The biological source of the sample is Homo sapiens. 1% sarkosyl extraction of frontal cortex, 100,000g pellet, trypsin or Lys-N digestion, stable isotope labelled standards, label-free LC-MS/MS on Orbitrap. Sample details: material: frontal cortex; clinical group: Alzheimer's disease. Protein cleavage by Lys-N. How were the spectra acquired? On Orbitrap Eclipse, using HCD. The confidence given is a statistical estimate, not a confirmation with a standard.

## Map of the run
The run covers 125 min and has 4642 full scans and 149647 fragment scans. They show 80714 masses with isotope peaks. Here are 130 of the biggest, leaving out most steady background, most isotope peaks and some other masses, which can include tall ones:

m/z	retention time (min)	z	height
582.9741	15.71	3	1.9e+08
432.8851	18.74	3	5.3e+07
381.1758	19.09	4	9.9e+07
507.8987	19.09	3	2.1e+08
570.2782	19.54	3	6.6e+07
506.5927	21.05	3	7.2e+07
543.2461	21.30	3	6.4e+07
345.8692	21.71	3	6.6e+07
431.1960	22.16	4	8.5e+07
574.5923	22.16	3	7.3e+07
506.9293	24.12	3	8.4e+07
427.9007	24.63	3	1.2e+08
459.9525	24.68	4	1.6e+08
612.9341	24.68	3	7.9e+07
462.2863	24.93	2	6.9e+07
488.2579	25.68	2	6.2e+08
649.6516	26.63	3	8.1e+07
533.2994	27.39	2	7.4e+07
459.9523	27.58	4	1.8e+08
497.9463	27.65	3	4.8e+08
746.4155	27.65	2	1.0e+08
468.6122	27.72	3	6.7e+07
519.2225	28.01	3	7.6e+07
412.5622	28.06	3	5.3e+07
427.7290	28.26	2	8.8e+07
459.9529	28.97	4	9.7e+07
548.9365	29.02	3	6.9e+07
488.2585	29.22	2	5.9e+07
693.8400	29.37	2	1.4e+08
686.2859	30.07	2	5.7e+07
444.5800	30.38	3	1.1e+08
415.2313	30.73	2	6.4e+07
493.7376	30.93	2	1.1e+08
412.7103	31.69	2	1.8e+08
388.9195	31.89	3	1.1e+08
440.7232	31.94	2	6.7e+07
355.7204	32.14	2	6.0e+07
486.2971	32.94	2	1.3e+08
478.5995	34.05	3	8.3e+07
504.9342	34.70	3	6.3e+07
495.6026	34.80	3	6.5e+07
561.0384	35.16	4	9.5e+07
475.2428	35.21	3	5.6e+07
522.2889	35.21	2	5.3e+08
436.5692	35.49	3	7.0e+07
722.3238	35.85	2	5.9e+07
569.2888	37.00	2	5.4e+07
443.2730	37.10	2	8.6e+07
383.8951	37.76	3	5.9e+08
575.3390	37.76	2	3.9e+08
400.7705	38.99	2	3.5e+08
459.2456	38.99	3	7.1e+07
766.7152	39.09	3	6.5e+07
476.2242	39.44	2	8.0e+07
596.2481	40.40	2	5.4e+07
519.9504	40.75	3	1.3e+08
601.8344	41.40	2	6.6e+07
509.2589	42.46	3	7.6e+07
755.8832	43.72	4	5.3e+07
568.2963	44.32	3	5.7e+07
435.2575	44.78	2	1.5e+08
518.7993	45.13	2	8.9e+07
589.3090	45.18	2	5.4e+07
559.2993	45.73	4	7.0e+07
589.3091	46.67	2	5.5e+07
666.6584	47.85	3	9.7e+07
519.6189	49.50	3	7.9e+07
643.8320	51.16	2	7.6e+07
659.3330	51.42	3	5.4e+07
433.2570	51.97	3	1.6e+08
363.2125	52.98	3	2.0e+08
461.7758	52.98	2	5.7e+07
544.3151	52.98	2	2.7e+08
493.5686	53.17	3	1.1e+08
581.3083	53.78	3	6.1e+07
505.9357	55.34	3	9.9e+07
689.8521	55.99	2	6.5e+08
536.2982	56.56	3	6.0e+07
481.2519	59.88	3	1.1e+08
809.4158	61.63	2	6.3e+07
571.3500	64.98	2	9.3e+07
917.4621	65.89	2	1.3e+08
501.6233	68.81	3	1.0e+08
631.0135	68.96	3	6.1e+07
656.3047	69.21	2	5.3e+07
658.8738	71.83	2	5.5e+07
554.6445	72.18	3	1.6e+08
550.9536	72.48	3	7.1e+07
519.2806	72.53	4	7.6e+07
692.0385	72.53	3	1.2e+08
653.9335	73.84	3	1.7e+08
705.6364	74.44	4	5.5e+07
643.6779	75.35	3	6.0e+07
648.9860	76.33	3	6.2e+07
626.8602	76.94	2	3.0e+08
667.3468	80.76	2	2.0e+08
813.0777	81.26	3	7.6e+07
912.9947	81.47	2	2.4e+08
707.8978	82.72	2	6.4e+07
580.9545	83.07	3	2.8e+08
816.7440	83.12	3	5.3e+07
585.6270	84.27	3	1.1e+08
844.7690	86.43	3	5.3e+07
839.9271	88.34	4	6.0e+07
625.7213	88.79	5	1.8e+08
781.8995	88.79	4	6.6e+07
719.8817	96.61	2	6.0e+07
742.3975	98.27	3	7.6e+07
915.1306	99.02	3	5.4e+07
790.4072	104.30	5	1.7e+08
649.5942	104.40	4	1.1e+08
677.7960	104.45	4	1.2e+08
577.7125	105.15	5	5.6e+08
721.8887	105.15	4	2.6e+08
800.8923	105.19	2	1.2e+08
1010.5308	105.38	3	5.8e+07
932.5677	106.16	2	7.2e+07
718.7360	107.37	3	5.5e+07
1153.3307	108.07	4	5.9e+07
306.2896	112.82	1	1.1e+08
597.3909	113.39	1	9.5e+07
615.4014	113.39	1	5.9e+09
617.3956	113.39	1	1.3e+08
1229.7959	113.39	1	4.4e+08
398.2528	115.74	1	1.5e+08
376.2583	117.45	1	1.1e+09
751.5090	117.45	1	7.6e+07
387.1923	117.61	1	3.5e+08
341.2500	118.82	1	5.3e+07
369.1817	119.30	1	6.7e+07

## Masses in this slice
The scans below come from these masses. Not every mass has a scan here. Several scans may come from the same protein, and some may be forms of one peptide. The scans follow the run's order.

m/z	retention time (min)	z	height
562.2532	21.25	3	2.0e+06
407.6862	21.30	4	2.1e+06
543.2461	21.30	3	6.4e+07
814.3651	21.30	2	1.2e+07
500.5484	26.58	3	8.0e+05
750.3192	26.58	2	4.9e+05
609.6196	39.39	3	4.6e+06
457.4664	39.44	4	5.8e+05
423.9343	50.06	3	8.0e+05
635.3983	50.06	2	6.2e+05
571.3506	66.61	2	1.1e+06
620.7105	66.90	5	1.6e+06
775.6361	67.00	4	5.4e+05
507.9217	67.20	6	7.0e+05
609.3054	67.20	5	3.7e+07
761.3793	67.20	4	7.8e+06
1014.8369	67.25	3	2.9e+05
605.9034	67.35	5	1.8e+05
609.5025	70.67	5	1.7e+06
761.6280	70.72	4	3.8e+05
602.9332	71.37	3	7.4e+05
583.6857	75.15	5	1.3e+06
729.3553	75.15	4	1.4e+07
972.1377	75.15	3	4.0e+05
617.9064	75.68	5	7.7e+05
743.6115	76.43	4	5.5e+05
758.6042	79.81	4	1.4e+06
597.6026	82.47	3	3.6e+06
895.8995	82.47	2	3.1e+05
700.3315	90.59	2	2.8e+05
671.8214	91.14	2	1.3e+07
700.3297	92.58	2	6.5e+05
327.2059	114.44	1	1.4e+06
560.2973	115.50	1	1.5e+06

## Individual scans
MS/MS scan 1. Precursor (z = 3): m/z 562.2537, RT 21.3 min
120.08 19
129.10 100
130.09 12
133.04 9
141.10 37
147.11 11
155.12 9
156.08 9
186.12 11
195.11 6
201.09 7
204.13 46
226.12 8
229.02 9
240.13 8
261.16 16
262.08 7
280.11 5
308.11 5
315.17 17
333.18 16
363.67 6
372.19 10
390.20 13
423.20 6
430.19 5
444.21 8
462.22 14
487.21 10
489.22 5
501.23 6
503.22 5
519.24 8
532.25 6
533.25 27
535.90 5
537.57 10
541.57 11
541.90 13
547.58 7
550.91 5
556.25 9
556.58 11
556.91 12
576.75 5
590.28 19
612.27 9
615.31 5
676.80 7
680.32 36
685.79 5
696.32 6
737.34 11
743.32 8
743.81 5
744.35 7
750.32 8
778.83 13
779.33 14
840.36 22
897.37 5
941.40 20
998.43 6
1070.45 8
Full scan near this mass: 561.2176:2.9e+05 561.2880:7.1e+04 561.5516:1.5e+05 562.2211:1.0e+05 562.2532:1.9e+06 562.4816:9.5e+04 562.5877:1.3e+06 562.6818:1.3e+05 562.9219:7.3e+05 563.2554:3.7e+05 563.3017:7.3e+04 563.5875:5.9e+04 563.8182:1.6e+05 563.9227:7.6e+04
What each peak is: y1 +K = 147.11, y2 +G = 204.13, y3 +E = 333.18, y4 +E = 462.22, y5 +A = 533.25, y6 +F = 680.32, y7 +C(+57.02) = 840.36, y8 +T = 941.40, y9 +E = 1070.45, y13++ = 750.32, b1 +(+57.02)-K = 186.12, b3 +AD = 372.19, b4 +D = 487.21, b5 +K = 615.31, b6 +E = 744.35, b7++ +T = 423.20, b8++ +C(+57.02) = 503.22, b9++ +F = 576.75, b10++ +A = 612.27, b11++ +E = 676.80, y1-H2O = 129.10, y1-NH3 = 130.09, y3-H2O = 315.17, y4-H2O = 444.21, b2-NH3 = 240.13, b2-H2O++ = 120.08, b6-H2O++ = 363.67, precursor-H2O+++ = 556.25, precursor-NH3+++ = 556.58, internal AE = 201.09, internal TC(+57.02) = 262.08, internal C(+57.02)F-CO = 280.11, internal C(+57.02)F = 308.11, internal ADDK = 430.19, imm(C(cam)) = 133.04
ID: (+57.02)-KADDKETC(+57.02)FAEEGK, 35%; alternatively KAD(+57.02)DKETC(+57.02)FAEEGK, 15%; alternatively KADD(+57.02)KETC(+57.02)FAEEGK, 5%; alternatively KADDK(+57.02)ETC(+57.02)FAEEGK, 5%
The fragments leave the site open.
Protein: Albumin (ALB, P02768), if the peptide is right

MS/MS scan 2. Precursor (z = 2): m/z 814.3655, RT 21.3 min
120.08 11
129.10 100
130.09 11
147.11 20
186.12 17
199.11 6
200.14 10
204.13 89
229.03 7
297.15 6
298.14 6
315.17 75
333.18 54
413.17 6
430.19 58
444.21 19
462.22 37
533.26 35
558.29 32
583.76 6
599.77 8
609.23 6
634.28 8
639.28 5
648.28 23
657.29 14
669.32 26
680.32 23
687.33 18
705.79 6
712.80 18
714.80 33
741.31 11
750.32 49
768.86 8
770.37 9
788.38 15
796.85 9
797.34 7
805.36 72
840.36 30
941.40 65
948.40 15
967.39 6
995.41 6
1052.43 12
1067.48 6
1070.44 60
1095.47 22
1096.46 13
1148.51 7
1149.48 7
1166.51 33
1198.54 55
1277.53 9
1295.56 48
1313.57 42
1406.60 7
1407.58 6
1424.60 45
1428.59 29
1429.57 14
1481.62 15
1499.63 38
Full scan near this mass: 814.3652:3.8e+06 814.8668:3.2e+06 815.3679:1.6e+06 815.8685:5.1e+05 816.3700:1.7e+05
What each peak is: y1 +K = 147.11, y2 +G = 204.13, y3 +E = 333.18, y4 +E = 462.22, y5 +A = 533.26, y6 +F = 680.32, y7 +C(+57.02) = 840.36, y8 +T = 941.40, y9 +E = 1070.44, y10 +K = 1198.54, y10++ = 599.77, y11 +D = 1313.57, y11++ = 657.29, y12 +D = 1428.59, y12++ = 714.80, y13 +A = 1499.63, y13++ = 750.32, b2 +KA = 200.14, b3 +D = 315.17, b4 +D = 430.19, b5 +K = 558.29, b6 +E = 687.33, b7 +T = 788.38, b8 +C(+57.02) = 948.40, b9 +F = 1095.47, b10 +A = 1166.51, b10++ = 583.76, b11 +E = 1295.56, b11++ = 648.28, b12 +E = 1424.60, b12++ = 712.80, b13 +G = 1481.62, b13++ = 741.31, y1-H2O = 129.10, y1-NH3 = 130.09, y2-H2O = 186.12, y4-H2O = 444.21, y9-H2O = 1052.43, b3-H2O = 297.15, b3-NH3 = 298.14, b4-NH3 = 413.17, b6-H2O = 669.32, b7-H2O = 770.37, b10-H2O = 1148.51, b10-NH3 = 1149.48, b11-H2O = 1277.53, b11-H2O++ = 639.28, b12-H2O = 1406.60, b12-NH3 = 1407.58, a9 = 1067.48, precursor-H2O++ = 805.36, imm(F) = 120.08
ID: KADDKETC(+57.02)FAEEGK, 99%
Protein: Albumin (ALB, P02768)

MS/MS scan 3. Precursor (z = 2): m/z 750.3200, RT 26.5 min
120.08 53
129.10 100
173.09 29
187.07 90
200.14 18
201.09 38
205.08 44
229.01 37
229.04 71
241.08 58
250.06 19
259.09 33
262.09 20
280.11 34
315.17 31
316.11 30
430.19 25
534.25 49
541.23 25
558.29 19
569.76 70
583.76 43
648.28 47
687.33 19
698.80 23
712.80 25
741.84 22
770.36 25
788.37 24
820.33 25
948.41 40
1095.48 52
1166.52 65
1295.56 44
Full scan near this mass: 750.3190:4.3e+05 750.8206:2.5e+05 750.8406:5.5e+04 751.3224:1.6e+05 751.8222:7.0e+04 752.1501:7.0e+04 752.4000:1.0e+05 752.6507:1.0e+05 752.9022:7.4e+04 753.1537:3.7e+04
Against scan 2, this peptide measures about 128.09 Da lighter. Shared peaks include that scan's b7, b8, b9, b10, b10++, b11, b11++ and b12++. Moved by the same mass: that scan's y3 to 205.08 (y2 here).
What each peak is: y2 +EG = 205.08, b2 +KA = 200.14, b3 +D = 315.17, b4 +D = 430.19, b5 +K = 558.29, b6 +E = 687.33, b7 +T = 788.37, b8 +C(+57.02) = 948.41, b9 +F = 1095.48, b10 +A = 1166.52, b10++ = 583.76, b11 +E = 1295.56, b11++ = 648.28, b12++ +E = 712.80, y2-H2O = 187.07, y3-H2O = 316.11, b7-H2O = 770.36, internal AE-CO = 173.09, internal AE = 201.09, internal EE-H2O = 241.08, internal EE = 259.09, internal TC(+57.02) = 262.09, imm(F) = 120.08
ID: KADDKETC(+57.02)FAEEG, 99%
Protein: Albumin (ALB, P02768)

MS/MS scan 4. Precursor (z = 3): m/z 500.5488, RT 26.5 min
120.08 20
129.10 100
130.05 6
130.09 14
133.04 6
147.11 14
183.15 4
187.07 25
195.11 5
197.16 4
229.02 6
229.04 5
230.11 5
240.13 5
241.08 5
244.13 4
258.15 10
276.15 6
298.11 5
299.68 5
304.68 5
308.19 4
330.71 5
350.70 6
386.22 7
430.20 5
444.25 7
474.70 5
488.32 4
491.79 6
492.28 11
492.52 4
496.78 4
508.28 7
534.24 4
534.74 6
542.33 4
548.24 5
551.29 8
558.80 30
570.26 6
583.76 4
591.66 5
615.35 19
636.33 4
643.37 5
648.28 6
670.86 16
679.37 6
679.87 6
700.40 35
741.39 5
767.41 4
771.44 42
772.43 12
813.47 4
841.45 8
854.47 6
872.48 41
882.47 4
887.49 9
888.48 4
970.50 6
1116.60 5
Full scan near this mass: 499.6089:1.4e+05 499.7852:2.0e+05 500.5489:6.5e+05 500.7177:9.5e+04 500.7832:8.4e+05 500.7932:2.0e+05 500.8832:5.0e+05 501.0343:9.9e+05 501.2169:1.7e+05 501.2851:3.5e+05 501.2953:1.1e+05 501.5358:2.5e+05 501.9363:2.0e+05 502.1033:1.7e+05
What each peak is: nothing assigned
ID: none found

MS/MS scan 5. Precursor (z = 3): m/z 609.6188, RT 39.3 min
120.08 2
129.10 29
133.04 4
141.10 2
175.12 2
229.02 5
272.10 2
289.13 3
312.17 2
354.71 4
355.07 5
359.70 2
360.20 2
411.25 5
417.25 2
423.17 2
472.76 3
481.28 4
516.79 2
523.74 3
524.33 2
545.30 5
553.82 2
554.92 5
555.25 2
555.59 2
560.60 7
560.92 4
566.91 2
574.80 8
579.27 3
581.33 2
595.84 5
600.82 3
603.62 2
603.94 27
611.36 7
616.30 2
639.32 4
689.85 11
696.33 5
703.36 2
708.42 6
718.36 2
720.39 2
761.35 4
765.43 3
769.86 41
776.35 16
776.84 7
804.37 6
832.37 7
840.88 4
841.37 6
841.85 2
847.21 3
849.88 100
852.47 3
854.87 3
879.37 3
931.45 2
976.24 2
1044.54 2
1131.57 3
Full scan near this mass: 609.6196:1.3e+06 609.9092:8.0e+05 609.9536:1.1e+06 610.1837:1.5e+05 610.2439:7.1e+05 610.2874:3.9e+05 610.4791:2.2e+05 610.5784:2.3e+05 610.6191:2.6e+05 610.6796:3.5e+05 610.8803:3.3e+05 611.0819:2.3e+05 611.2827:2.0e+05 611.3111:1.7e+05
What each peak is: y3 +PC(+57.02)F = 423.17, y4 +R = 579.27, y9++ = 574.80, y10++ +E = 639.32, y11++ +T = 689.85, y12++ +C(+57.02) = 769.86, y13++ +C(+57.02) = 849.88, b2 +KC(+57.02) = 289.13, b7 = 879.37, y7-NH3 = 931.45, y8-NH3 = 1044.54, y9-NH3 = 1131.57, y12-NH3++ = 761.35, y13-H2O++ = 840.88, y13-NH3++ = 841.37, b2-NH3 = 272.10, precursor-H2O+++ = 603.62, precursor-NH3+++ = 603.94, imm(F) = 120.08, imm(C(cam)) = 133.04
ID: KC(+57.02)C(+57.02)TESLVNRRPC(+57.02)F, 99%
Protein: Albumin (ALB, P02768)

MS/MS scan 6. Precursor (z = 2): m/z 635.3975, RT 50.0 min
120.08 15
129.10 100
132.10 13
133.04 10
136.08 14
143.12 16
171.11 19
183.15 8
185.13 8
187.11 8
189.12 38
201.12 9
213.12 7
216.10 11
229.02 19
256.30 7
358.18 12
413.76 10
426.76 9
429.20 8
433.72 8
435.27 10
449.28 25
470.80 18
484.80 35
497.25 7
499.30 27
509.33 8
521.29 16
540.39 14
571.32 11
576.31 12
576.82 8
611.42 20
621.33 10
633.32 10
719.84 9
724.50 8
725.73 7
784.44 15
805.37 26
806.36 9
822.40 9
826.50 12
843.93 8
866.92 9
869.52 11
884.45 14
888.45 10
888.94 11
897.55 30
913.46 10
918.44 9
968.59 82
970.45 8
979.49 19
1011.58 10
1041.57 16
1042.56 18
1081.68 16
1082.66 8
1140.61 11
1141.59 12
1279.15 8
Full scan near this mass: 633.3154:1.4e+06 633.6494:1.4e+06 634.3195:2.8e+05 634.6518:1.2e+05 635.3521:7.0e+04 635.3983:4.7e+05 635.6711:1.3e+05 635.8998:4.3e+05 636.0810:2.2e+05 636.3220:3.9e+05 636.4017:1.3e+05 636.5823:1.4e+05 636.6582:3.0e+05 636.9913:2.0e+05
What each peak is: y1 +L = 132.10, y2 +G = 189.12, b5 = 540.39, b6 +A = 611.42, b8 +SQ = 826.50, b8++ = 413.76, b9 +A = 897.55, b9++ = 449.28, b10 +A = 968.59, b10++ = 484.80, b11 +L = 1081.68, y2-H2O = 171.11
ID: KKLVAASQAALGL, 99%
Protein: Albumin (ALB, P02768)

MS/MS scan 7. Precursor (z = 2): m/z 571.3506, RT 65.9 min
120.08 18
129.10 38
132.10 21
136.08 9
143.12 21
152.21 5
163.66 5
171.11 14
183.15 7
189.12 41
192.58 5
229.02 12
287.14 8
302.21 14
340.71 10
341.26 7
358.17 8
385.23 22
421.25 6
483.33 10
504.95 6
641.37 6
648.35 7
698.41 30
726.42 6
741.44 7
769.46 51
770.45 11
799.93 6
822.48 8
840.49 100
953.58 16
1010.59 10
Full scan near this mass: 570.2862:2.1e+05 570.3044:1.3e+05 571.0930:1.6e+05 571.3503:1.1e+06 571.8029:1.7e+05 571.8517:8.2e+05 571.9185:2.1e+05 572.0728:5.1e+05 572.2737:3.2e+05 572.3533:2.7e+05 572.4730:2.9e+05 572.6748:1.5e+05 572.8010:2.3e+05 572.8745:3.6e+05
Compared with scan 6, the neutral mass is about 128.09 Da lighter. Shared peaks include scan 6's y1 and y2. Shifted by that mass, divided by the ion's charge: scan 6's b6 to 483.33 (b5 here), b8 to 698.41 (b7 here), b9 to 769.46 (b8 here), b9++ to 385.23 (b8++ here), b10 to 840.49 (b9 here).
What each peak is: y1 +L = 132.10, y2 +G = 189.12, y3 +L = 302.21, b3 +KLV = 341.26, b5 +AA = 483.33, b7 +SQ = 698.41, b8 +A = 769.46, b8++ = 385.23, b9 +A = 840.49, b10 +L = 953.58, b11 +G = 1010.59, y2-H2O = 171.11, y7-H2O = 641.37, b7-H2O++ = 340.71, b9-H2O = 822.48, internal ASQ = 287.14, internal AASQ = 358.17
ID: KLVAASQAALGL, 99%
Protein: Albumin (ALB, P02768)

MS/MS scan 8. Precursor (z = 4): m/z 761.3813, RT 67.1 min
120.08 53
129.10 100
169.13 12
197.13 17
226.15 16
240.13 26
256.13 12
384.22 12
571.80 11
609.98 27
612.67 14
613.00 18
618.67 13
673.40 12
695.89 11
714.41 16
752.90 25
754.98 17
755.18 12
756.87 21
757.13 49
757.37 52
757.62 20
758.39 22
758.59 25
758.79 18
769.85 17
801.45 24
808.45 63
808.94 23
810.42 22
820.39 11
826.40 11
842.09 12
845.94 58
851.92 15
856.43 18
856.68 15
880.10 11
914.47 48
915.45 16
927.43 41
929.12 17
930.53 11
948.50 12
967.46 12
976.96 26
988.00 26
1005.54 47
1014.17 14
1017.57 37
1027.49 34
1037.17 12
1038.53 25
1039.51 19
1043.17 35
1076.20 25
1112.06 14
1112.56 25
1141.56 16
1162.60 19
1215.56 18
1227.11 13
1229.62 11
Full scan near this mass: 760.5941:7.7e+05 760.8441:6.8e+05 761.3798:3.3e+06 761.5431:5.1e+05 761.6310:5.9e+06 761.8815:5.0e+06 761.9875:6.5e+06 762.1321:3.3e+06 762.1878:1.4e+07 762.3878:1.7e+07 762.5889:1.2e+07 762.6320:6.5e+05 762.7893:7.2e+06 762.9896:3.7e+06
What each peak is: y5 = 673.40, y7 +EK = 930.53, y8 +S = 1017.57, y12++ = 752.90, y13++ +D = 810.42, y14++ +A = 845.94, y15++ +H = 914.47, y15+++ = 609.98, y16++ +F = 988.00, y17++ +T = 1038.53, y18++ +F = 1112.06, y19++ +T = 1162.60, y20++ +E = 1227.11, y21+++ +A = 842.09, y22+++ +N = 880.10, y23+++ +F = 929.12, b7 = 820.39, b8 +F = 967.46, b10 +TF = 1215.56, b13++ +HAD = 769.85, b14++ +I = 826.40, y1-H2O = 129.10, b2-H2O = 240.13, precursor-H2O++++ = 756.87, precursor-NH3++++ = 757.13, imm(F) = 120.08, precursor-NH3++++ iso1 = 757.37, y18++ iso1 = 1112.56
ID: KEFNAETFTFHADIC(+57.02)TLSEKERQIK, 99%
Protein: Albumin (ALB, P02768)
Further peaks fit a co-eluting peptide: KPSAPVVSGPAARATPQHTVSFTC(+57.02)ESHGFSPRDITL, 5+, precursor 761.99. Ions: b2 = 226.15, b4 = 384.22, y6 = 714.41, y7 = 801.45, y9 = 1005.54, y11 = 1229.62

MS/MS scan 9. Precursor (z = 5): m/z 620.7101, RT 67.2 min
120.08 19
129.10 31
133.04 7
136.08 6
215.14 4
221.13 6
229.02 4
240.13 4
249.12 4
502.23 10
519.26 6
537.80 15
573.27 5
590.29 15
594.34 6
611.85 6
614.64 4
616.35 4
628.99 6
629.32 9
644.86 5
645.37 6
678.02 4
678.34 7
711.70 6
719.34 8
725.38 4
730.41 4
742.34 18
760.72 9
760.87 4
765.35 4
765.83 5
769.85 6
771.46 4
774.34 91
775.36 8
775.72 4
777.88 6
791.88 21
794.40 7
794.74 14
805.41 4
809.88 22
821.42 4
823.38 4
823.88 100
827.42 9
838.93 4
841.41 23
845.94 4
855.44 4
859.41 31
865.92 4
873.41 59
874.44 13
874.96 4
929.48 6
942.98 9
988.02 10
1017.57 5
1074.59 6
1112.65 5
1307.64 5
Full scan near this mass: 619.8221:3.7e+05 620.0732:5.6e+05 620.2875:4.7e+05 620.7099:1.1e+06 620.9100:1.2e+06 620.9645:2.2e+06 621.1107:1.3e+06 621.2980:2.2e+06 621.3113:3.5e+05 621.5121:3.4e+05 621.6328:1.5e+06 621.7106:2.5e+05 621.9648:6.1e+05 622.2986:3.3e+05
What each peak is: y8 = 1074.59, y8++ = 537.80, y9++ +L = 594.34, y10++ +T = 644.86, y13++ +DIC(+57.02) = 838.93, y14++ +A = 874.44, y15++ +H = 942.98, y15+++ = 628.99, y16+++ +F = 678.02, y17+++ +T = 711.70, y18+++ +F = 760.72, y19+++ +T = 794.40, b4 = 519.26, b5 +A = 590.29, b6 +E = 719.34, b13++ = 769.85, y1-H2O = 129.10, y14-NH3++ = 865.92, b2-H2O = 240.13, b4-NH3 = 502.23, b5-NH3 = 573.27, imm(F) = 120.08, imm(C(cam)) = 133.04, y15+++ iso1 = 629.32, y10++ iso1 = 645.37, y16+++ iso1 = 678.34, y19+++ iso1 = 794.74
ID: KEFNAETFTFHADIC(+57.02)TLSEK(+57.02)ERQIK, 20%; alternatively KEFNAETFTFHADIC(+57.02)TLSE(+57.02)KERQIK, 20%; alternatively KEFNAETFTFHADIC(+57.02)TLSEKE(+57.02)RQIK, 20%; alternatively KEFNAETFTFHADIC(+57.02)TLSEKERQIK(+57.02), 15%
The fragments leave the site open.
Protein: Albumin (ALB, P02768), if the peptide is right

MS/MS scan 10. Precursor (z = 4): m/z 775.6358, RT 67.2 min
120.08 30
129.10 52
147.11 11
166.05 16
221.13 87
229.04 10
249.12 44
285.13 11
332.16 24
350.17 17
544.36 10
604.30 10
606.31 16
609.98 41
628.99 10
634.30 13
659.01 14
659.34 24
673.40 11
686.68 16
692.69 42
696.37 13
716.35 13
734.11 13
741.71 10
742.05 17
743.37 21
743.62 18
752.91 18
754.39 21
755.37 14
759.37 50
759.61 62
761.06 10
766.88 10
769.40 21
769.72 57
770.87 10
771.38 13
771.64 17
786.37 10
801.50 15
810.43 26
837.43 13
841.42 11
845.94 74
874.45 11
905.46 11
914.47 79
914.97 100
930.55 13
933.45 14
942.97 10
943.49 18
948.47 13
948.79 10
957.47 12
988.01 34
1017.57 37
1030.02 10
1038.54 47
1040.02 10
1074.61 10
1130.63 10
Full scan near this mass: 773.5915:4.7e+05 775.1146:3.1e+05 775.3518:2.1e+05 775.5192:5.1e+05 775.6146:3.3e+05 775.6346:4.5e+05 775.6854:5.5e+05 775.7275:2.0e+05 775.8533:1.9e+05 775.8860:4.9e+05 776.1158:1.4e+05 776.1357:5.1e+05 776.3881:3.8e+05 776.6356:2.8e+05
What each peak is: nothing assigned
ID: unidentified

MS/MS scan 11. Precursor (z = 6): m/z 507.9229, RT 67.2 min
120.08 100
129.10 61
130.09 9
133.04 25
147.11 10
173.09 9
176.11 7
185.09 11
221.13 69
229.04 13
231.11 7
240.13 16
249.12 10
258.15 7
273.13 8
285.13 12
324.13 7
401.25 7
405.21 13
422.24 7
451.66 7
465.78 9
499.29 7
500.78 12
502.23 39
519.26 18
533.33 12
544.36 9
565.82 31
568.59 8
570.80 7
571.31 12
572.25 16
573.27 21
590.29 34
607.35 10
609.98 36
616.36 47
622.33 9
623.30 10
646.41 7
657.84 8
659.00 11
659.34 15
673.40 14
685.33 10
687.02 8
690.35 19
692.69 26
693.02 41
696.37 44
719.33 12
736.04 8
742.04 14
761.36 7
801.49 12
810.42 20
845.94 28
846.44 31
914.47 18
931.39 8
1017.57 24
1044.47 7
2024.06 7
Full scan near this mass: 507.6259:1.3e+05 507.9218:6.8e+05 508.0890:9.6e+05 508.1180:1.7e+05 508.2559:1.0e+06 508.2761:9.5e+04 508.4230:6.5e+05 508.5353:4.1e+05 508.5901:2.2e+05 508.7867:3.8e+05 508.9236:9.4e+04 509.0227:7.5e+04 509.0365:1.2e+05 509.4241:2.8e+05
The same neutral mass as scan 8, at another charge and at about the same time. Recurring here: scan 8's y5, y8, y13++, y14++, y15++ and y15+++.
What each peak is: y1 +K = 147.11, y4 +RQI = 544.36, y5 +E = 673.40, y6 +K = 801.49, y6++ = 401.25, y7++ +E = 465.78, y8 +S = 1017.57, y9++ +L = 565.82, y10++ +T = 616.36, y11++ +C(+57.02) = 696.37, y13++ +DI = 810.42, y14++ +A = 845.94, y15++ +H = 914.47, y15+++ = 609.98, y16+++ +F = 659.00, y17+++ +T = 692.69, b2 +KE = 258.15, b3 +F = 405.21, b4 +N = 519.26, b5 +A = 590.29, b6 +E = 719.33, y1-H2O = 129.10, y1-NH3 = 130.09, y8-NH3++ = 500.78, y10-H2O++ = 607.35, b2-H2O = 240.13, b4-NH3 = 502.23, b5-NH3 = 573.27, internal TF-CO = 221.13, internal TF-H2O = 231.11, internal TF = 249.12, internal FH = 285.13, internal HAD = 324.13, imm(F) = 120.08, imm(C(cam)) = 133.04, y16+++ iso1 = 659.34, y14++ iso1 = 846.44
ID: KEFNAETFTFHADIC(+57.02)TLSEKERQIK, 99%
Protein: Albumin (ALB, P02768)

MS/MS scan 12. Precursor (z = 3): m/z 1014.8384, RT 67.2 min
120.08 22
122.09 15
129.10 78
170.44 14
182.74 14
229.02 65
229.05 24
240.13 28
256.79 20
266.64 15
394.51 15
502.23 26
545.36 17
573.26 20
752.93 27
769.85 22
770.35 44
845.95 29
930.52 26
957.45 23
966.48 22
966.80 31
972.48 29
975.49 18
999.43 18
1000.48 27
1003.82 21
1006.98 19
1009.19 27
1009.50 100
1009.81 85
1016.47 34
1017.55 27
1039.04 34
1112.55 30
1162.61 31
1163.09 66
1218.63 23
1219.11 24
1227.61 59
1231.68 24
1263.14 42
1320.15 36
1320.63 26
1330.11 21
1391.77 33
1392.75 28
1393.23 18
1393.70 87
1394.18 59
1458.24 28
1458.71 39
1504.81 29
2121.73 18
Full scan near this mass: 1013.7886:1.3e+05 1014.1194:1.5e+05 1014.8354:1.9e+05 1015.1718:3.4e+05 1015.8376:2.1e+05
The same neutral mass as scan 8, at another charge and at about the same time. The peaks in common include that scan's b13++, y7, y8, y14++ and y19++.
What each peak is: y7 = 930.52, y8 +S = 1017.55, y10 +TL = 1231.68, y12 +IC(+57.02) = 1504.81, y14++ +AD = 845.95, y19++ = 1162.61, b13++ = 769.85, y1-H2O = 129.10, y2-NH3++ = 122.09, b2-H2O = 240.13, b4-NH3 = 502.23, b5-NH3 = 573.26, imm(F) = 120.08
ID: KEFNAETFTFHADIC(+57.02)TLSEKERQIK, 90%
Protein: Albumin (ALB, P02768)

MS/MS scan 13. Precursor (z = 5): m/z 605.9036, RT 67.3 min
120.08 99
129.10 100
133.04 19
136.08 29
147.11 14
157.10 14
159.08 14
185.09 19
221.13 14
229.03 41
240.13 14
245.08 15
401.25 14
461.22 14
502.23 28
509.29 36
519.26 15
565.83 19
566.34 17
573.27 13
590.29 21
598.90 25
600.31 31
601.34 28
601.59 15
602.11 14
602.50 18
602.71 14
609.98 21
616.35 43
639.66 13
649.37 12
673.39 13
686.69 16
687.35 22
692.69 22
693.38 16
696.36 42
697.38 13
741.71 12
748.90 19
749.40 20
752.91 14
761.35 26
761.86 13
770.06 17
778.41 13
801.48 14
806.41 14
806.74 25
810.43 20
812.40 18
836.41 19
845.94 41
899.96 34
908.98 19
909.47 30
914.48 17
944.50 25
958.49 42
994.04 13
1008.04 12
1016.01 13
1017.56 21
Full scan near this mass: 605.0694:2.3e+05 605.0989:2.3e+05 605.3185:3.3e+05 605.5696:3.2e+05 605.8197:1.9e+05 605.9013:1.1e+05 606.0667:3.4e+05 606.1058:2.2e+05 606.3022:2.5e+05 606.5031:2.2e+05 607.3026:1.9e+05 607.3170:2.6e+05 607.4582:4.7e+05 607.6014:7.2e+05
What each peak is: nothing assigned
ID: no peptide assigned

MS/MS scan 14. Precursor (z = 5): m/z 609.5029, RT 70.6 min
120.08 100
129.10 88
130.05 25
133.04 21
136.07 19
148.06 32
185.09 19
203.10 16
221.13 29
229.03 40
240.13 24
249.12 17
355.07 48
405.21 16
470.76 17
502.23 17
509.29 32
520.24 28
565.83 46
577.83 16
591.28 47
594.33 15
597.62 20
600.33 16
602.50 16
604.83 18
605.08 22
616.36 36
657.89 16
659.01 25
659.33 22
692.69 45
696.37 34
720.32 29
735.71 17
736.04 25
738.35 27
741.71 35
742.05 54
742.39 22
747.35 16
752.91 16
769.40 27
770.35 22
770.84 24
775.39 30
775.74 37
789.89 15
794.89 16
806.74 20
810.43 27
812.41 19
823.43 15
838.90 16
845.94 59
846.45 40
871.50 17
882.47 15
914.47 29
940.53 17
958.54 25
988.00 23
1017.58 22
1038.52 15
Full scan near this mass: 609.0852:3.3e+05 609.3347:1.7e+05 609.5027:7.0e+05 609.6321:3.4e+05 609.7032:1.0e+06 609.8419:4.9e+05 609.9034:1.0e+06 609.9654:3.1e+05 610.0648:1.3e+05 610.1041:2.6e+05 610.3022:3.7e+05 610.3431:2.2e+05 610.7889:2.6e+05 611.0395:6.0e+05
Compared with scan 8, the neutral mass is about 0.98 Da heavier. Recurring here: scan 8's y8, y12++, y13++, y14++, y15++, y16++ and y17++. Moved by the same mass, divided by the ion's charge: that scan's b13++ to 770.35.
What each peak is: y8 = 1017.58, y8++ = 509.29, y9++ +L = 565.83, y10++ +T = 616.36, y11++ +C(+57.02) = 696.37, y12++ +I = 752.91, y13++ +D = 810.43, y14++ +A = 845.94, y15++ +H = 914.47, y16++ +F = 988.00, y16+++ = 659.01, y17++ +T = 1038.52, y17+++ = 692.69, y18+++ +F = 741.71, y19+++ +T = 775.39, b3 +KEF = 405.21, b4 +N(+0.98) = 520.24, b5 +A = 591.28, b6 +E = 720.32, b13++ = 770.35, y1-H2O = 129.10, b2-H2O = 240.13, b4-H2O = 502.23, internal TF-CO = 221.13, internal TF = 249.12, imm(F) = 120.08, imm(C(cam)) = 133.04, y18+++ iso1 = 742.05
ID: KEFN(+0.98)AETFTFHADIC(+57.02)TLSEKERQIK, 95%
Protein: Albumin (ALB, P02768)

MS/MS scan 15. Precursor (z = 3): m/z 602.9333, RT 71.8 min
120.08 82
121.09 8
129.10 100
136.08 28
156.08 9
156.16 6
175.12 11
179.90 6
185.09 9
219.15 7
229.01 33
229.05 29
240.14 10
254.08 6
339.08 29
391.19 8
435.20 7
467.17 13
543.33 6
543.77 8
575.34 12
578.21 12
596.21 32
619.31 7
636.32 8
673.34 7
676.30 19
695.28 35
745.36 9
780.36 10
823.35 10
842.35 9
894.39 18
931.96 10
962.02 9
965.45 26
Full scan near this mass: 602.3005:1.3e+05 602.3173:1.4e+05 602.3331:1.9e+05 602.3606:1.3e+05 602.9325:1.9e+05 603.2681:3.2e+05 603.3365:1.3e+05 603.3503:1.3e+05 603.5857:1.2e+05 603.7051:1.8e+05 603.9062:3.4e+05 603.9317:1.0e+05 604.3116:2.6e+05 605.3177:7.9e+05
What each peak is: y2 +C(+57.02)C(+57.02) = 339.08, y3 +K = 467.17, y4 +E = 596.21, y5 +V = 695.28, y6 +F = 842.35, b6 = 676.30, b7 +F = 823.35, b8 +A = 894.39, b9 +A = 965.45, y4-H2O = 578.21, imm(F) = 120.08, imm(F) iso1 = 121.09
ID: KAVM(+15.99)DDFAAFVEKC(+57.02)C(+57.02), 99%
Protein: Albumin (ALB, P02768)

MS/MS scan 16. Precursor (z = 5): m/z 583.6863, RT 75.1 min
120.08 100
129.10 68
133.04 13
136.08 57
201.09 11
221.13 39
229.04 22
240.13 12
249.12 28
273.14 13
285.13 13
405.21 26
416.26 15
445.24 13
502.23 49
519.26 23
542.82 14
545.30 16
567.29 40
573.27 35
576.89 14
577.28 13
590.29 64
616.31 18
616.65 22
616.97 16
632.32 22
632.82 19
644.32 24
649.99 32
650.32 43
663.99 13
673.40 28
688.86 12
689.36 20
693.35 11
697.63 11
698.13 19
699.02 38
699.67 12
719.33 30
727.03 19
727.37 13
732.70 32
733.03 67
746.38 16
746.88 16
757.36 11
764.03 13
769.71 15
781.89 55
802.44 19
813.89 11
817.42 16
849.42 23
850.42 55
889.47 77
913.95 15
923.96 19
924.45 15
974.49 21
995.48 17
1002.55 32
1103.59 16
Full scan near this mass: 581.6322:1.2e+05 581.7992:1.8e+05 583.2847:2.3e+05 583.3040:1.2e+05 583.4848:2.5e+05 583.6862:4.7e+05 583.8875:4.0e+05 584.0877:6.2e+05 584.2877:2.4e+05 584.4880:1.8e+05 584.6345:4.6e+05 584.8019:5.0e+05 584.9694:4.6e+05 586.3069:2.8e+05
Against scan 12, this peptide measures about 128.10 Da lighter. Shifted by that mass, divided by the ion's charge: that scan's y8 to 889.47 (y7 here), y10 to 1103.59 (y9 here), y14++ to 781.89 (y13++ here).
What each peak is: y3 +RQI = 416.26, y4 +E = 545.30, y5 +K = 673.40, y6 +E = 802.44, y7 +S = 889.47, y7++ = 445.24, y8 +L = 1002.55, y9 +T = 1103.59, y10++ +C(+57.02) = 632.32, y11++ +I = 688.86, y12++ +D = 746.38, y13++ +A = 781.89, y14++ +H = 850.42, y14+++ = 567.29, y15++ +F = 923.96, y15+++ = 616.31, y16++ +T = 974.49, y16+++ = 649.99, y17+++ +F = 699.02, y18+++ +T = 732.70, b3 +KEF = 405.21, b4 +N = 519.26, b5 +A = 590.29, b6 +E = 719.33, b2-H2O = 240.13, b4-NH3 = 502.23, b5-NH3 = 573.27, internal AE = 201.09, internal TF-CO = 221.13, internal TF = 249.12, internal FH = 285.13, imm(F) = 120.08, imm(C(cam)) = 133.04, y11++ iso1 = 689.36, y18+++ iso1 = 733.03, y12++ iso1 = 746.88
ID: KEFNAETFTFHADIC(+57.02)TLSEKERQI, 99%
Protein: Albumin (ALB, P02768)

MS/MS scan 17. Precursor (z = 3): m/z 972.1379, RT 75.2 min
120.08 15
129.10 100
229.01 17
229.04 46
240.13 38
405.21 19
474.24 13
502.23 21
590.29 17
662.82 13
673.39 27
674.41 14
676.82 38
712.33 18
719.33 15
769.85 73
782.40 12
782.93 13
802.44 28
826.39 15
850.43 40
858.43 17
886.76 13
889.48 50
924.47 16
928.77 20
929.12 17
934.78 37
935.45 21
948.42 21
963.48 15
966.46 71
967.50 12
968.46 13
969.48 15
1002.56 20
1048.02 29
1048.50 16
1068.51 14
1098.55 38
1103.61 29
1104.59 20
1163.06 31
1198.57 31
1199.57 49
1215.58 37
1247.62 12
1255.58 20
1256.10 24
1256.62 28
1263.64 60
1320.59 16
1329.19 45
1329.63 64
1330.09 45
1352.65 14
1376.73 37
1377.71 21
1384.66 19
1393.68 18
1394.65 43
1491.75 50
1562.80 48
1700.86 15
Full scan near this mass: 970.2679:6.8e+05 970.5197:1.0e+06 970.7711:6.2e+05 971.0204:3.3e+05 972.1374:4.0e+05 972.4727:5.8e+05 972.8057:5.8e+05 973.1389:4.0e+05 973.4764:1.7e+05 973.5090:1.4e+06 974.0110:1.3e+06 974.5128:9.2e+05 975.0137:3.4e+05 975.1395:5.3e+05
The same neutral mass as scan 16, at another charge and at about the same time. Shared peaks include scan 16's b5, b6, y5, y6, y7, y8, y9 and y14++.
What each peak is: y5 = 673.39, y6 +E = 802.44, y7 +S = 889.48, y8 +L = 1002.56, y9 +T = 1103.61, y10 +C(+57.02) = 1263.64, y11 +I = 1376.73, y12 +D = 1491.75, y13 +A = 1562.80, y14++ +H = 850.43, y17++ +FTF = 1048.02, y18++ +T = 1098.55, y19++ +E = 1163.06, y20++ +A = 1198.57, y21++ +N = 1255.58, y23++ +EF = 1393.68, b3 +KEF = 405.21, b5 +NA = 590.29, b6 +E = 719.33, b9 +TFT = 1068.51, b10 +F = 1215.58, b11 +H = 1352.65, b11++ = 676.82, b12++ +A = 712.33, b13++ +D = 769.85, b14++ +I = 826.39, y23-H2O++ = 1384.66, b2-H2O = 240.13, b4-NH3 = 502.23, b16-NH3++ = 948.42, precursor-NH3+++ = 966.46, imm(F) = 120.08
ID: KEFNAETFTFHADIC(+57.02)TLSEKERQI, 99%
Protein: Albumin (ALB, P02768)

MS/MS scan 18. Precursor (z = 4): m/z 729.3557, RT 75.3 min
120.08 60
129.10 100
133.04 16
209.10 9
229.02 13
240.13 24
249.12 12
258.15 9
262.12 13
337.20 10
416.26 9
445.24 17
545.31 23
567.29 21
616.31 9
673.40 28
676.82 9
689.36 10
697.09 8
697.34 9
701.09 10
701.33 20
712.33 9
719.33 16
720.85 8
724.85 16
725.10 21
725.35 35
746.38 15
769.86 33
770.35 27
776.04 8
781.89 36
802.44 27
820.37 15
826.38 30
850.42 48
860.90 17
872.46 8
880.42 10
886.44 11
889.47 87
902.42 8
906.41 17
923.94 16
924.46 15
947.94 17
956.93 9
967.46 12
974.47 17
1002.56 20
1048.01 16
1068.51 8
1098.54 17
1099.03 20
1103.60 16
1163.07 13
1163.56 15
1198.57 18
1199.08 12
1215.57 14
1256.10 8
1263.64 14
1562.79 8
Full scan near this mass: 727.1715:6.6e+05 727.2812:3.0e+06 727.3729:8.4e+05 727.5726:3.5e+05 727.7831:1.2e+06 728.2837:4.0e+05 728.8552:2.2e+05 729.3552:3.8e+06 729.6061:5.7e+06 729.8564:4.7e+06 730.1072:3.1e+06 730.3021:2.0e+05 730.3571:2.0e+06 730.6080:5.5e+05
Same neutral mass as scan 16, in a different charge state and at about the same time. The peaks in common include scan 16's y9, y12++, y13++, y14++, y14+++, y15++, y15+++ and y16++.
What each peak is: y3 +RQI = 416.26, y4 +E = 545.31, y5 +K = 673.40, y5++ = 337.20, y6 +E = 802.44, y7 +S = 889.47, y7++ = 445.24, y8 +L = 1002.56, y9 +T = 1103.60, y10 +C(+57.02) = 1263.64, y12++ +DI = 746.38, y13 +A = 1562.79, y13++ = 781.89, y14++ +H = 850.42, y14+++ = 567.29, y15++ +F = 923.94, y15+++ = 616.31, y16++ +T = 974.47, y17++ +F = 1048.01, y18++ +T = 1098.54, y19++ +E = 1163.07, y20++ +A = 1198.57, y22+++ +FN = 886.44, b2 +KE = 258.15, b6 = 719.33, b7 +T = 820.37, b8 +F = 967.46, b9 +T = 1068.51, b10 +F = 1215.57, b11++ +H = 676.82, b12++ +A = 712.33, b13++ +D = 769.86, b14++ +I = 826.38, b15++ +C(+57.02) = 906.41, b16++ +T = 956.93, y7-NH3 = 872.46, b2-H2O = 240.13, b6-H2O = 701.33, b16-H2O++ = 947.94, precursor-H2O++++ = 724.85, precursor-NH3++++ = 725.10, internal HA = 209.10, internal TF = 249.12, internal FN = 262.12, imm(F) = 120.08, imm(C(cam)) = 133.04, precursor-NH3++++ iso1 = 725.35
ID: KEFNAETFTFHADIC(+57.02)TLSEKERQI, 99%
Protein: Albumin (ALB, P02768)

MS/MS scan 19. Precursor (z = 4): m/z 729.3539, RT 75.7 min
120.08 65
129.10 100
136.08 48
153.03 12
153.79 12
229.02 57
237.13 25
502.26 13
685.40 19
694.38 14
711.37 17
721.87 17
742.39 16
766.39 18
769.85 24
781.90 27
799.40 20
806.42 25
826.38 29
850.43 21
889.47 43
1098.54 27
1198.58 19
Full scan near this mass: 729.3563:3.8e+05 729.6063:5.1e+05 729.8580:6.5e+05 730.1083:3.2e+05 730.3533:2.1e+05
Same neutral mass as scan 17, in a different charge state. The peaks in common include that scan's b13++, b14++, y7, y14++, y18++ and y20++.
What each peak is: y7 = 889.47, y13++ = 781.90, y14++ +H = 850.43, y18++ = 1098.54, y20++ +AE = 1198.58, y20+++ = 799.40, b13++ = 769.85, b14++ +I = 826.38, imm(F) = 120.08
ID: KEFNAETFTFHADIC(+57.02)TLSEKERQI, 90%
Protein: Albumin (ALB, P02768)

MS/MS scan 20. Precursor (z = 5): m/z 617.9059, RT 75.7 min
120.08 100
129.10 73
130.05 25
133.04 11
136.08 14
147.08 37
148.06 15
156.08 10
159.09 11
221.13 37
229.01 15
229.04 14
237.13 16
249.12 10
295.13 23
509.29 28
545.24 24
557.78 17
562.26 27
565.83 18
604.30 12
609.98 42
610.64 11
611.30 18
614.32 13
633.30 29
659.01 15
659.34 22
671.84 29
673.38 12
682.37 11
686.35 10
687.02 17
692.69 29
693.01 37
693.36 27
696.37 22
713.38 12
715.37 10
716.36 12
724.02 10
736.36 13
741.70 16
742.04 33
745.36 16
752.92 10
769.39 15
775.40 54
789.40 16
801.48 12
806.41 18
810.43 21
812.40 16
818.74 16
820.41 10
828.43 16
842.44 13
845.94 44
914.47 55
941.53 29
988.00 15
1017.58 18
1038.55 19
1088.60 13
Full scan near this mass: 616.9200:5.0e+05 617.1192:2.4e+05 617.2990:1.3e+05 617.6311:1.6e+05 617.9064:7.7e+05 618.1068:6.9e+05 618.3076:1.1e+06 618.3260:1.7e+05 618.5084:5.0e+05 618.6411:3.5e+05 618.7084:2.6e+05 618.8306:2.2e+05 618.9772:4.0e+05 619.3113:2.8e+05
What each peak is: y6 = 801.48, y8 +SE = 1017.58, y8++ = 509.29, y9++ +L = 565.83, y11++ +C(+57.02)T = 696.37, y12++ +I = 752.92, y13++ +D = 810.43, y14++ +A = 845.94, y15++ +H = 914.47, y15+++ = 609.98, y16++ +F = 988.00, y16+++ = 659.01, y17++ +T = 1038.55, y17+++ = 692.69, y18+++ +F = 741.70, y19+++ +T = 775.40, b4 = 562.26, b5 +A = 633.30, y1-H2O = 129.10, b4-NH3 = 545.24, internal TF-CO = 221.13, internal TF = 249.12, imm(F) = 120.08, imm(C(cam)) = 133.04, y16+++ iso1 = 659.34, y18+++ iso1 = 742.04
ID: (+43.01)-KEFNAETFTFHADIC(+57.02)TLSEKERQIK, 30%; alternatively K(+43.01)EFNAETFTFHADIC(+57.02)TLSEKERQIK, 25%
The fragments leave the site open.
Protein: Albumin (ALB, P02768), if the peptide is right

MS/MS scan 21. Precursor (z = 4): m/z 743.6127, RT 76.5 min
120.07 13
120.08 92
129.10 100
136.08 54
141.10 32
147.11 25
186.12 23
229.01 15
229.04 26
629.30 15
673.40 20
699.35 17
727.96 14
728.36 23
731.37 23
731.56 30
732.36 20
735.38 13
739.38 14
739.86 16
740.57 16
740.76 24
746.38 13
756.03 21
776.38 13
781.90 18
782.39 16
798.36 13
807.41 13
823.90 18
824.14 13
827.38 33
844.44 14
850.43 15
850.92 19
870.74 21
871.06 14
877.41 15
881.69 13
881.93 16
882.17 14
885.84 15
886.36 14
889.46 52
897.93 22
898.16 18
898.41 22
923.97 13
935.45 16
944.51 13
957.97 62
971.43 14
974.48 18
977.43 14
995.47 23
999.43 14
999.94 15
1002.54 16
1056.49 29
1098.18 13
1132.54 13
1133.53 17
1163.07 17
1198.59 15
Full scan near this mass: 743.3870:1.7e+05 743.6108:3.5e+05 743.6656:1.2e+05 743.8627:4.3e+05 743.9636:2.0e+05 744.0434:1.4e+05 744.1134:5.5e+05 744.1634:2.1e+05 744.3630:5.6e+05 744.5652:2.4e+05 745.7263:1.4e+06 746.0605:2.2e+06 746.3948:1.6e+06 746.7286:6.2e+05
What each peak is: y5 = 673.40, y7 +SE = 889.46, y12++ = 746.38, y13++ +A = 781.90, y14++ +H = 850.43, y15++ +F = 923.97, y16++ +T = 974.48, y19++ +ETF = 1163.07, y20++ +A = 1198.59, b7 = 877.41, b13++ = 798.36, b5-H2O = 629.30, imm(F) = 120.08
ID: KE(+57.02)FNAETFTFHADIC(+57.02)TLSEKERQI, 45%; alternatively K(+57.02)EFNAETFTFHADIC(+57.02)TLSEKERQI, 15%; alternatively (+57.02)-KEFNAETFTFHADIC(+57.02)TLSEKERQI, 10%; alternatively KEFNAE(+57.02)TFTFHADIC(+57.02)TLSEKERQI, 5%
The fragments leave the site open.
Protein: Albumin (ALB, P02768), if the peptide is right

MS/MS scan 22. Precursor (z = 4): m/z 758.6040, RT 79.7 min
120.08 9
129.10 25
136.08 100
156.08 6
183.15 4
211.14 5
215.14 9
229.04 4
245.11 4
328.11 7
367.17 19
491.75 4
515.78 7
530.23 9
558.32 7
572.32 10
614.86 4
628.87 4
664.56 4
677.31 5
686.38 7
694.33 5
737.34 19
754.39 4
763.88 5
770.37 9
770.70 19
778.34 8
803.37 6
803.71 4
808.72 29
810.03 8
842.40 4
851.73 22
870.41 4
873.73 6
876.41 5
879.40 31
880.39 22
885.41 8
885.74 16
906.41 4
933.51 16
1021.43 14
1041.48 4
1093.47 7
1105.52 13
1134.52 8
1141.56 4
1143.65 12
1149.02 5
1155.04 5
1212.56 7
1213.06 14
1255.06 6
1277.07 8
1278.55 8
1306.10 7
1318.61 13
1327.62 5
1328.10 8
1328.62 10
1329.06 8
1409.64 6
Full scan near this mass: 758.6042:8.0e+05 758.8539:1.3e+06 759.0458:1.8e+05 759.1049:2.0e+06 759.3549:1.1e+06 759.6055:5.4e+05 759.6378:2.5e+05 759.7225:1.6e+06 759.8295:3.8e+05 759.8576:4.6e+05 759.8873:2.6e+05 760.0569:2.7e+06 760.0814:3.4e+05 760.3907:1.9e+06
What each peak is: y2 +VP = 215.14, b9 = 1093.47, b17+++ = 694.33, b18++ +E = 1105.52, b18+++ = 737.34, b19++ +V = 1155.04, b19+++ = 770.37, b20++ +D = 1212.56, b20+++ = 808.72, b21++ +E = 1277.07, b21+++ = 851.73, b22++ +T = 1327.62, b22+++ = 885.41, b22-H2O++ = 1318.61, imm(F) = 120.08, imm(Y) = 136.08, b19+++ iso1 = 770.70, b22+++ iso1 = 885.74, b20++ iso1 = 1213.06
ID: KC(+57.02)C(+57.02)TESLVN(+0.98)RRPC(+57.02)FSALEVDETYVP, 85%
Protein: Albumin (ALB, P02768)

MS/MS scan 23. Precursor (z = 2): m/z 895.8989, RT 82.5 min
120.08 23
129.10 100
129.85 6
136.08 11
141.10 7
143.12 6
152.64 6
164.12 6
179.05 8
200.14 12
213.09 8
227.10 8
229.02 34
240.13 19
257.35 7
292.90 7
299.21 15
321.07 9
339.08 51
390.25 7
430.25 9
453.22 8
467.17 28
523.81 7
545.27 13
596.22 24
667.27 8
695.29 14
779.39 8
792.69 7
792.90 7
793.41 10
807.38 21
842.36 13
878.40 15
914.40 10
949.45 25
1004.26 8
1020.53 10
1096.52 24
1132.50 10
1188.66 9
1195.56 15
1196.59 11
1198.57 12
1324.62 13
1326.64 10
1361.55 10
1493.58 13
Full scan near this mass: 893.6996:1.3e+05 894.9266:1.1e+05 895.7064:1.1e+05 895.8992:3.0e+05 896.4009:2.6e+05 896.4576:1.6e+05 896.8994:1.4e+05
Against scan 15, the neutral mass is about 15.99 Da lighter. Shared peaks include scan 15's y2, y3, y4, y5 and y6. Moved by the same mass: scan 15's b8 to 878.40, b9 to 949.45.
What each peak is: y1 +C(+57.02) = 179.05, y2 +C(+57.02) = 339.08, y3 +K = 467.17, y4 +E = 596.22, y5 +V = 695.29, y6 +F = 842.36, y11 = 1361.55, b2 +KA = 200.14, b3 +V = 299.21, b4 +M = 430.25, b5 +D = 545.27, b7 +DF = 807.38, b8 +A = 878.40, b9 +A = 949.45, b10 +F = 1096.52, b11 +V = 1195.56, b12 +E = 1324.62, y2-H2O = 321.07, imm(F) = 120.08
ID: KAVMDDFAAFVEKC(+57.02)C(+57.02), 99%
Protein: Albumin (ALB, P02768)

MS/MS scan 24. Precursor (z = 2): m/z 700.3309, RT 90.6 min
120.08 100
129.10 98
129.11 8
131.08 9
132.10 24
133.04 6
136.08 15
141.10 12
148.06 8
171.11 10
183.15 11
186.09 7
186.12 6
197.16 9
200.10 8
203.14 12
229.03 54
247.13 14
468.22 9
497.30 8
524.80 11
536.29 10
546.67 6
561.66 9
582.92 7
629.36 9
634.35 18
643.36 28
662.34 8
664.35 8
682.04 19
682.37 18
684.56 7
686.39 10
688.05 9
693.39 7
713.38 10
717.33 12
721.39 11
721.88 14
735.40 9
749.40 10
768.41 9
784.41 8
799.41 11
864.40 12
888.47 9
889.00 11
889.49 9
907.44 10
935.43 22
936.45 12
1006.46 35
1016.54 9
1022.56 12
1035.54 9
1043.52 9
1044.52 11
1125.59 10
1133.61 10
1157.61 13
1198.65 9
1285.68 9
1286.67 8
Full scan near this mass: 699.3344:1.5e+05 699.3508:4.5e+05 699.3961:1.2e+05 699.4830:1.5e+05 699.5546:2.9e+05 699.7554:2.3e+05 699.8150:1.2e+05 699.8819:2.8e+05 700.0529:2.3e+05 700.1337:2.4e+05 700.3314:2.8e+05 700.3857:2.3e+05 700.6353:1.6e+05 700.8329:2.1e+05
What each peak is: y1 +E = 148.06, y2 +V = 247.13, b6 = 717.33, b7 +F = 864.40, b8 +A = 935.43, b8++ = 468.22, b9 +A = 1006.46, a8 = 907.44, imm(F) = 120.08
ID: KAVMDD(+57.02)FAAFVE, 25%; alternatively KAVMD(+57.02)DFAAFVE, 20%; alternatively KAVM(+57.02)DDFAAFVE, 15%; alternatively (+57.02)-KAVMDDFAAFVE, 5%
The fragments leave the site open.
Protein: Albumin (ALB, P02768), if the peptide is right

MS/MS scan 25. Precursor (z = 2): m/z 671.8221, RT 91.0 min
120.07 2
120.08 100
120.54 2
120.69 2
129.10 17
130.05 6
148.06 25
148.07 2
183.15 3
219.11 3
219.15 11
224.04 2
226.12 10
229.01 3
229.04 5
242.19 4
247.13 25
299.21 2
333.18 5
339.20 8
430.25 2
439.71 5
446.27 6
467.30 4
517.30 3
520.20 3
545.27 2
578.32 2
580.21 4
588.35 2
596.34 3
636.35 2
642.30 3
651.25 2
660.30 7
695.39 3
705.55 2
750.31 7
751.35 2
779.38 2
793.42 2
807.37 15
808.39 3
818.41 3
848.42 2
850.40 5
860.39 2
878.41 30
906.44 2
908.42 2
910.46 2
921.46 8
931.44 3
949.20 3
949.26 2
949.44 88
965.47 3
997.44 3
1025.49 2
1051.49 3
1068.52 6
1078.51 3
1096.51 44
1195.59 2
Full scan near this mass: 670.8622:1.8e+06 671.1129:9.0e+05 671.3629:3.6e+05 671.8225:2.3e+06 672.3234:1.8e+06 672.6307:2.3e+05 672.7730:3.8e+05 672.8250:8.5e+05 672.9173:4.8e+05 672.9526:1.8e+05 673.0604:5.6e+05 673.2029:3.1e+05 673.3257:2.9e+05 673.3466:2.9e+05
Relative to scan 23, the neutral mass is about 448.15 Da lighter. The peaks in common include scan 23's b3, b4, b5, b7, b8, b9, b10 and b11. Moved by the same mass: that scan's y4 to 148.06 (y1 here).
What each peak is: y1 +E = 148.06, y2 +V = 247.13, b3 +KAV = 299.21, b4 +M = 430.25, b5 +D = 545.27, b6 +D = 660.30, b7 +F = 807.37, b8 +A = 878.41, b8++ = 439.71, b9 +A = 949.44, b10 +F = 1096.51, b11 +V = 1195.59, y1-H2O = 130.05, b6-H2O = 642.30, b9-H2O = 931.44, b10-H2O = 1078.51, a7 = 779.38, a10 = 1068.52, internal FA = 219.11, imm(F) = 120.08
ID: KAVMDDFAAFVE, 99%
Protein: Albumin (ALB, P02768)

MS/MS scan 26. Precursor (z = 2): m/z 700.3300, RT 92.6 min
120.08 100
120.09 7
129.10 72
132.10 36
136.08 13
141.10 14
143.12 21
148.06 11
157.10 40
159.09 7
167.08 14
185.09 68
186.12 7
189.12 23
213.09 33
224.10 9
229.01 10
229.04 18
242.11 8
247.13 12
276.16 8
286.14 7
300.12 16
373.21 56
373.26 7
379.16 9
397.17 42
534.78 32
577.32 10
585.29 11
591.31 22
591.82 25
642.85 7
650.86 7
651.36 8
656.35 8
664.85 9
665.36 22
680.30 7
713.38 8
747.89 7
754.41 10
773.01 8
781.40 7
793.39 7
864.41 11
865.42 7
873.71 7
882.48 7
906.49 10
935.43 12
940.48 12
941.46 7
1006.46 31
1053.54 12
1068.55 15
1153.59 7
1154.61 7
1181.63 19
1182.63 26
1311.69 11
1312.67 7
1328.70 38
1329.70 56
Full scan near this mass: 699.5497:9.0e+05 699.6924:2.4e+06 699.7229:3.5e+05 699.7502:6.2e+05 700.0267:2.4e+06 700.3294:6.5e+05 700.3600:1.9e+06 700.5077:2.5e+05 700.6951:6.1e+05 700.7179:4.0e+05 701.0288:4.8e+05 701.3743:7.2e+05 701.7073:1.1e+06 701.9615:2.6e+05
What each peak is: y1 +E = 148.06, y2 +V = 247.13, b1 +(+57.02)-K = 186.12, b8 = 935.43, b9 +A = 1006.46, imm(F) = 120.08
ID: (+57.02)-KAVMDDFAAFVE, 10%; alternatively KAVMDD(+57.02)FAAFVE, 10%; alternatively KAVMD(+57.02)DFAAFVE, 10%; alternatively KAVM(+57.02)DDFAAFVE, 5%
The fragments leave the site open.
Protein: Albumin (ALB, P02768), if the peptide is right

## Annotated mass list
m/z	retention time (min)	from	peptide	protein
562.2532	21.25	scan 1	(+57.02)-KADDKETC(+57.02)FAEEGK (only a guess)	ALB, if the peptide is right
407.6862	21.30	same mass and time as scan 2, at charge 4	KADDKETC(+57.02)FAEEGK	ALB
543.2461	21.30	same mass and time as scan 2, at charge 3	KADDKETC(+57.02)FAEEGK	ALB
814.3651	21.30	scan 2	KADDKETC(+57.02)FAEEGK	ALB
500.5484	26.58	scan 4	unlabelled	-
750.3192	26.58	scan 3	KADDKETC(+57.02)FAEEG	ALB
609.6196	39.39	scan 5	KC(+57.02)C(+57.02)TESLVNRRPC(+57.02)F	ALB
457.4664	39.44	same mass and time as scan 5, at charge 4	KC(+57.02)C(+57.02)TESLVNRRPC(+57.02)F	ALB
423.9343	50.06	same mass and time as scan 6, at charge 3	KKLVAASQAALGL	ALB
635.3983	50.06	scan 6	KKLVAASQAALGL	ALB
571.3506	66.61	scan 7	KLVAASQAALGL	ALB
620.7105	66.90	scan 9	KEFNAETFTFHADIC(+57.02)TLSEK(+57.02)ERQIK (only a guess)	ALB, if the peptide is right
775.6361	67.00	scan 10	unlabelled	-
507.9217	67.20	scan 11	KEFNAETFTFHADIC(+57.02)TLSEKERQIK	ALB
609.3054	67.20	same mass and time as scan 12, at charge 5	KEFNAETFTFHADIC(+57.02)TLSEKERQIK	ALB
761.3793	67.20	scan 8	KEFNAETFTFHADIC(+57.02)TLSEKERQIK	ALB
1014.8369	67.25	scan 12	KEFNAETFTFHADIC(+57.02)TLSEKERQIK	ALB
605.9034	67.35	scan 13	unlabelled	-
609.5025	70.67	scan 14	KEFN(+0.98)AETFTFHADIC(+57.02)TLSEKERQIK	ALB
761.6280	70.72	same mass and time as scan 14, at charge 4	KEFN(+0.98)AETFTFHADIC(+57.02)TLSEKERQIK	ALB
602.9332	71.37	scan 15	KAVM(+15.99)DDFAAFVEKC(+57.02)C(+57.02)	ALB
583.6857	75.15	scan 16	KEFNAETFTFHADIC(+57.02)TLSEKERQI	ALB
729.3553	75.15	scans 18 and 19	KEFNAETFTFHADIC(+57.02)TLSEKERQI	ALB
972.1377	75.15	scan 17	KEFNAETFTFHADIC(+57.02)TLSEKERQI	ALB
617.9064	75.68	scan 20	(+43.01)-KEFNAETFTFHADIC(+57.02)TLSEKERQIK (only a guess)	ALB, if the peptide is right
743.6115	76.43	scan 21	KE(+57.02)FNAETFTFHADIC(+57.02)TLSEKERQI (only a guess)	ALB, if the peptide is right
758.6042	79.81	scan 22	KC(+57.02)C(+57.02)TESLVN(+0.98)RRPC(+57.02)FSALEVDETYVP	ALB
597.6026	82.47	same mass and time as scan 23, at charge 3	KAVMDDFAAFVEKC(+57.02)C(+57.02)	ALB
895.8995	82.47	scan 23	KAVMDDFAAFVEKC(+57.02)C(+57.02)	ALB
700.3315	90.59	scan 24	KAVMDD(+57.02)FAAFVE (only a guess)	ALB, if the peptide is right
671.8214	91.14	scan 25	KAVMDDFAAFVE	ALB
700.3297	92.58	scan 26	(+57.02)-KAVMDDFAAFVE (only a guess)	ALB, if the peptide is right
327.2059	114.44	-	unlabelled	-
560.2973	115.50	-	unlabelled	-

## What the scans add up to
- Scans 2, 3, 5, 6, 7, 8, 11, 12, 14, 15, 16, 17, 18, 19, 22, 23 and 25: 10 peptides of Albumin (ALB, P02768). These scans cover residues 499-548 and 569-609 of its 609 residues. Scans 1, 9, 20, 21, 24 and 26 may belong here too.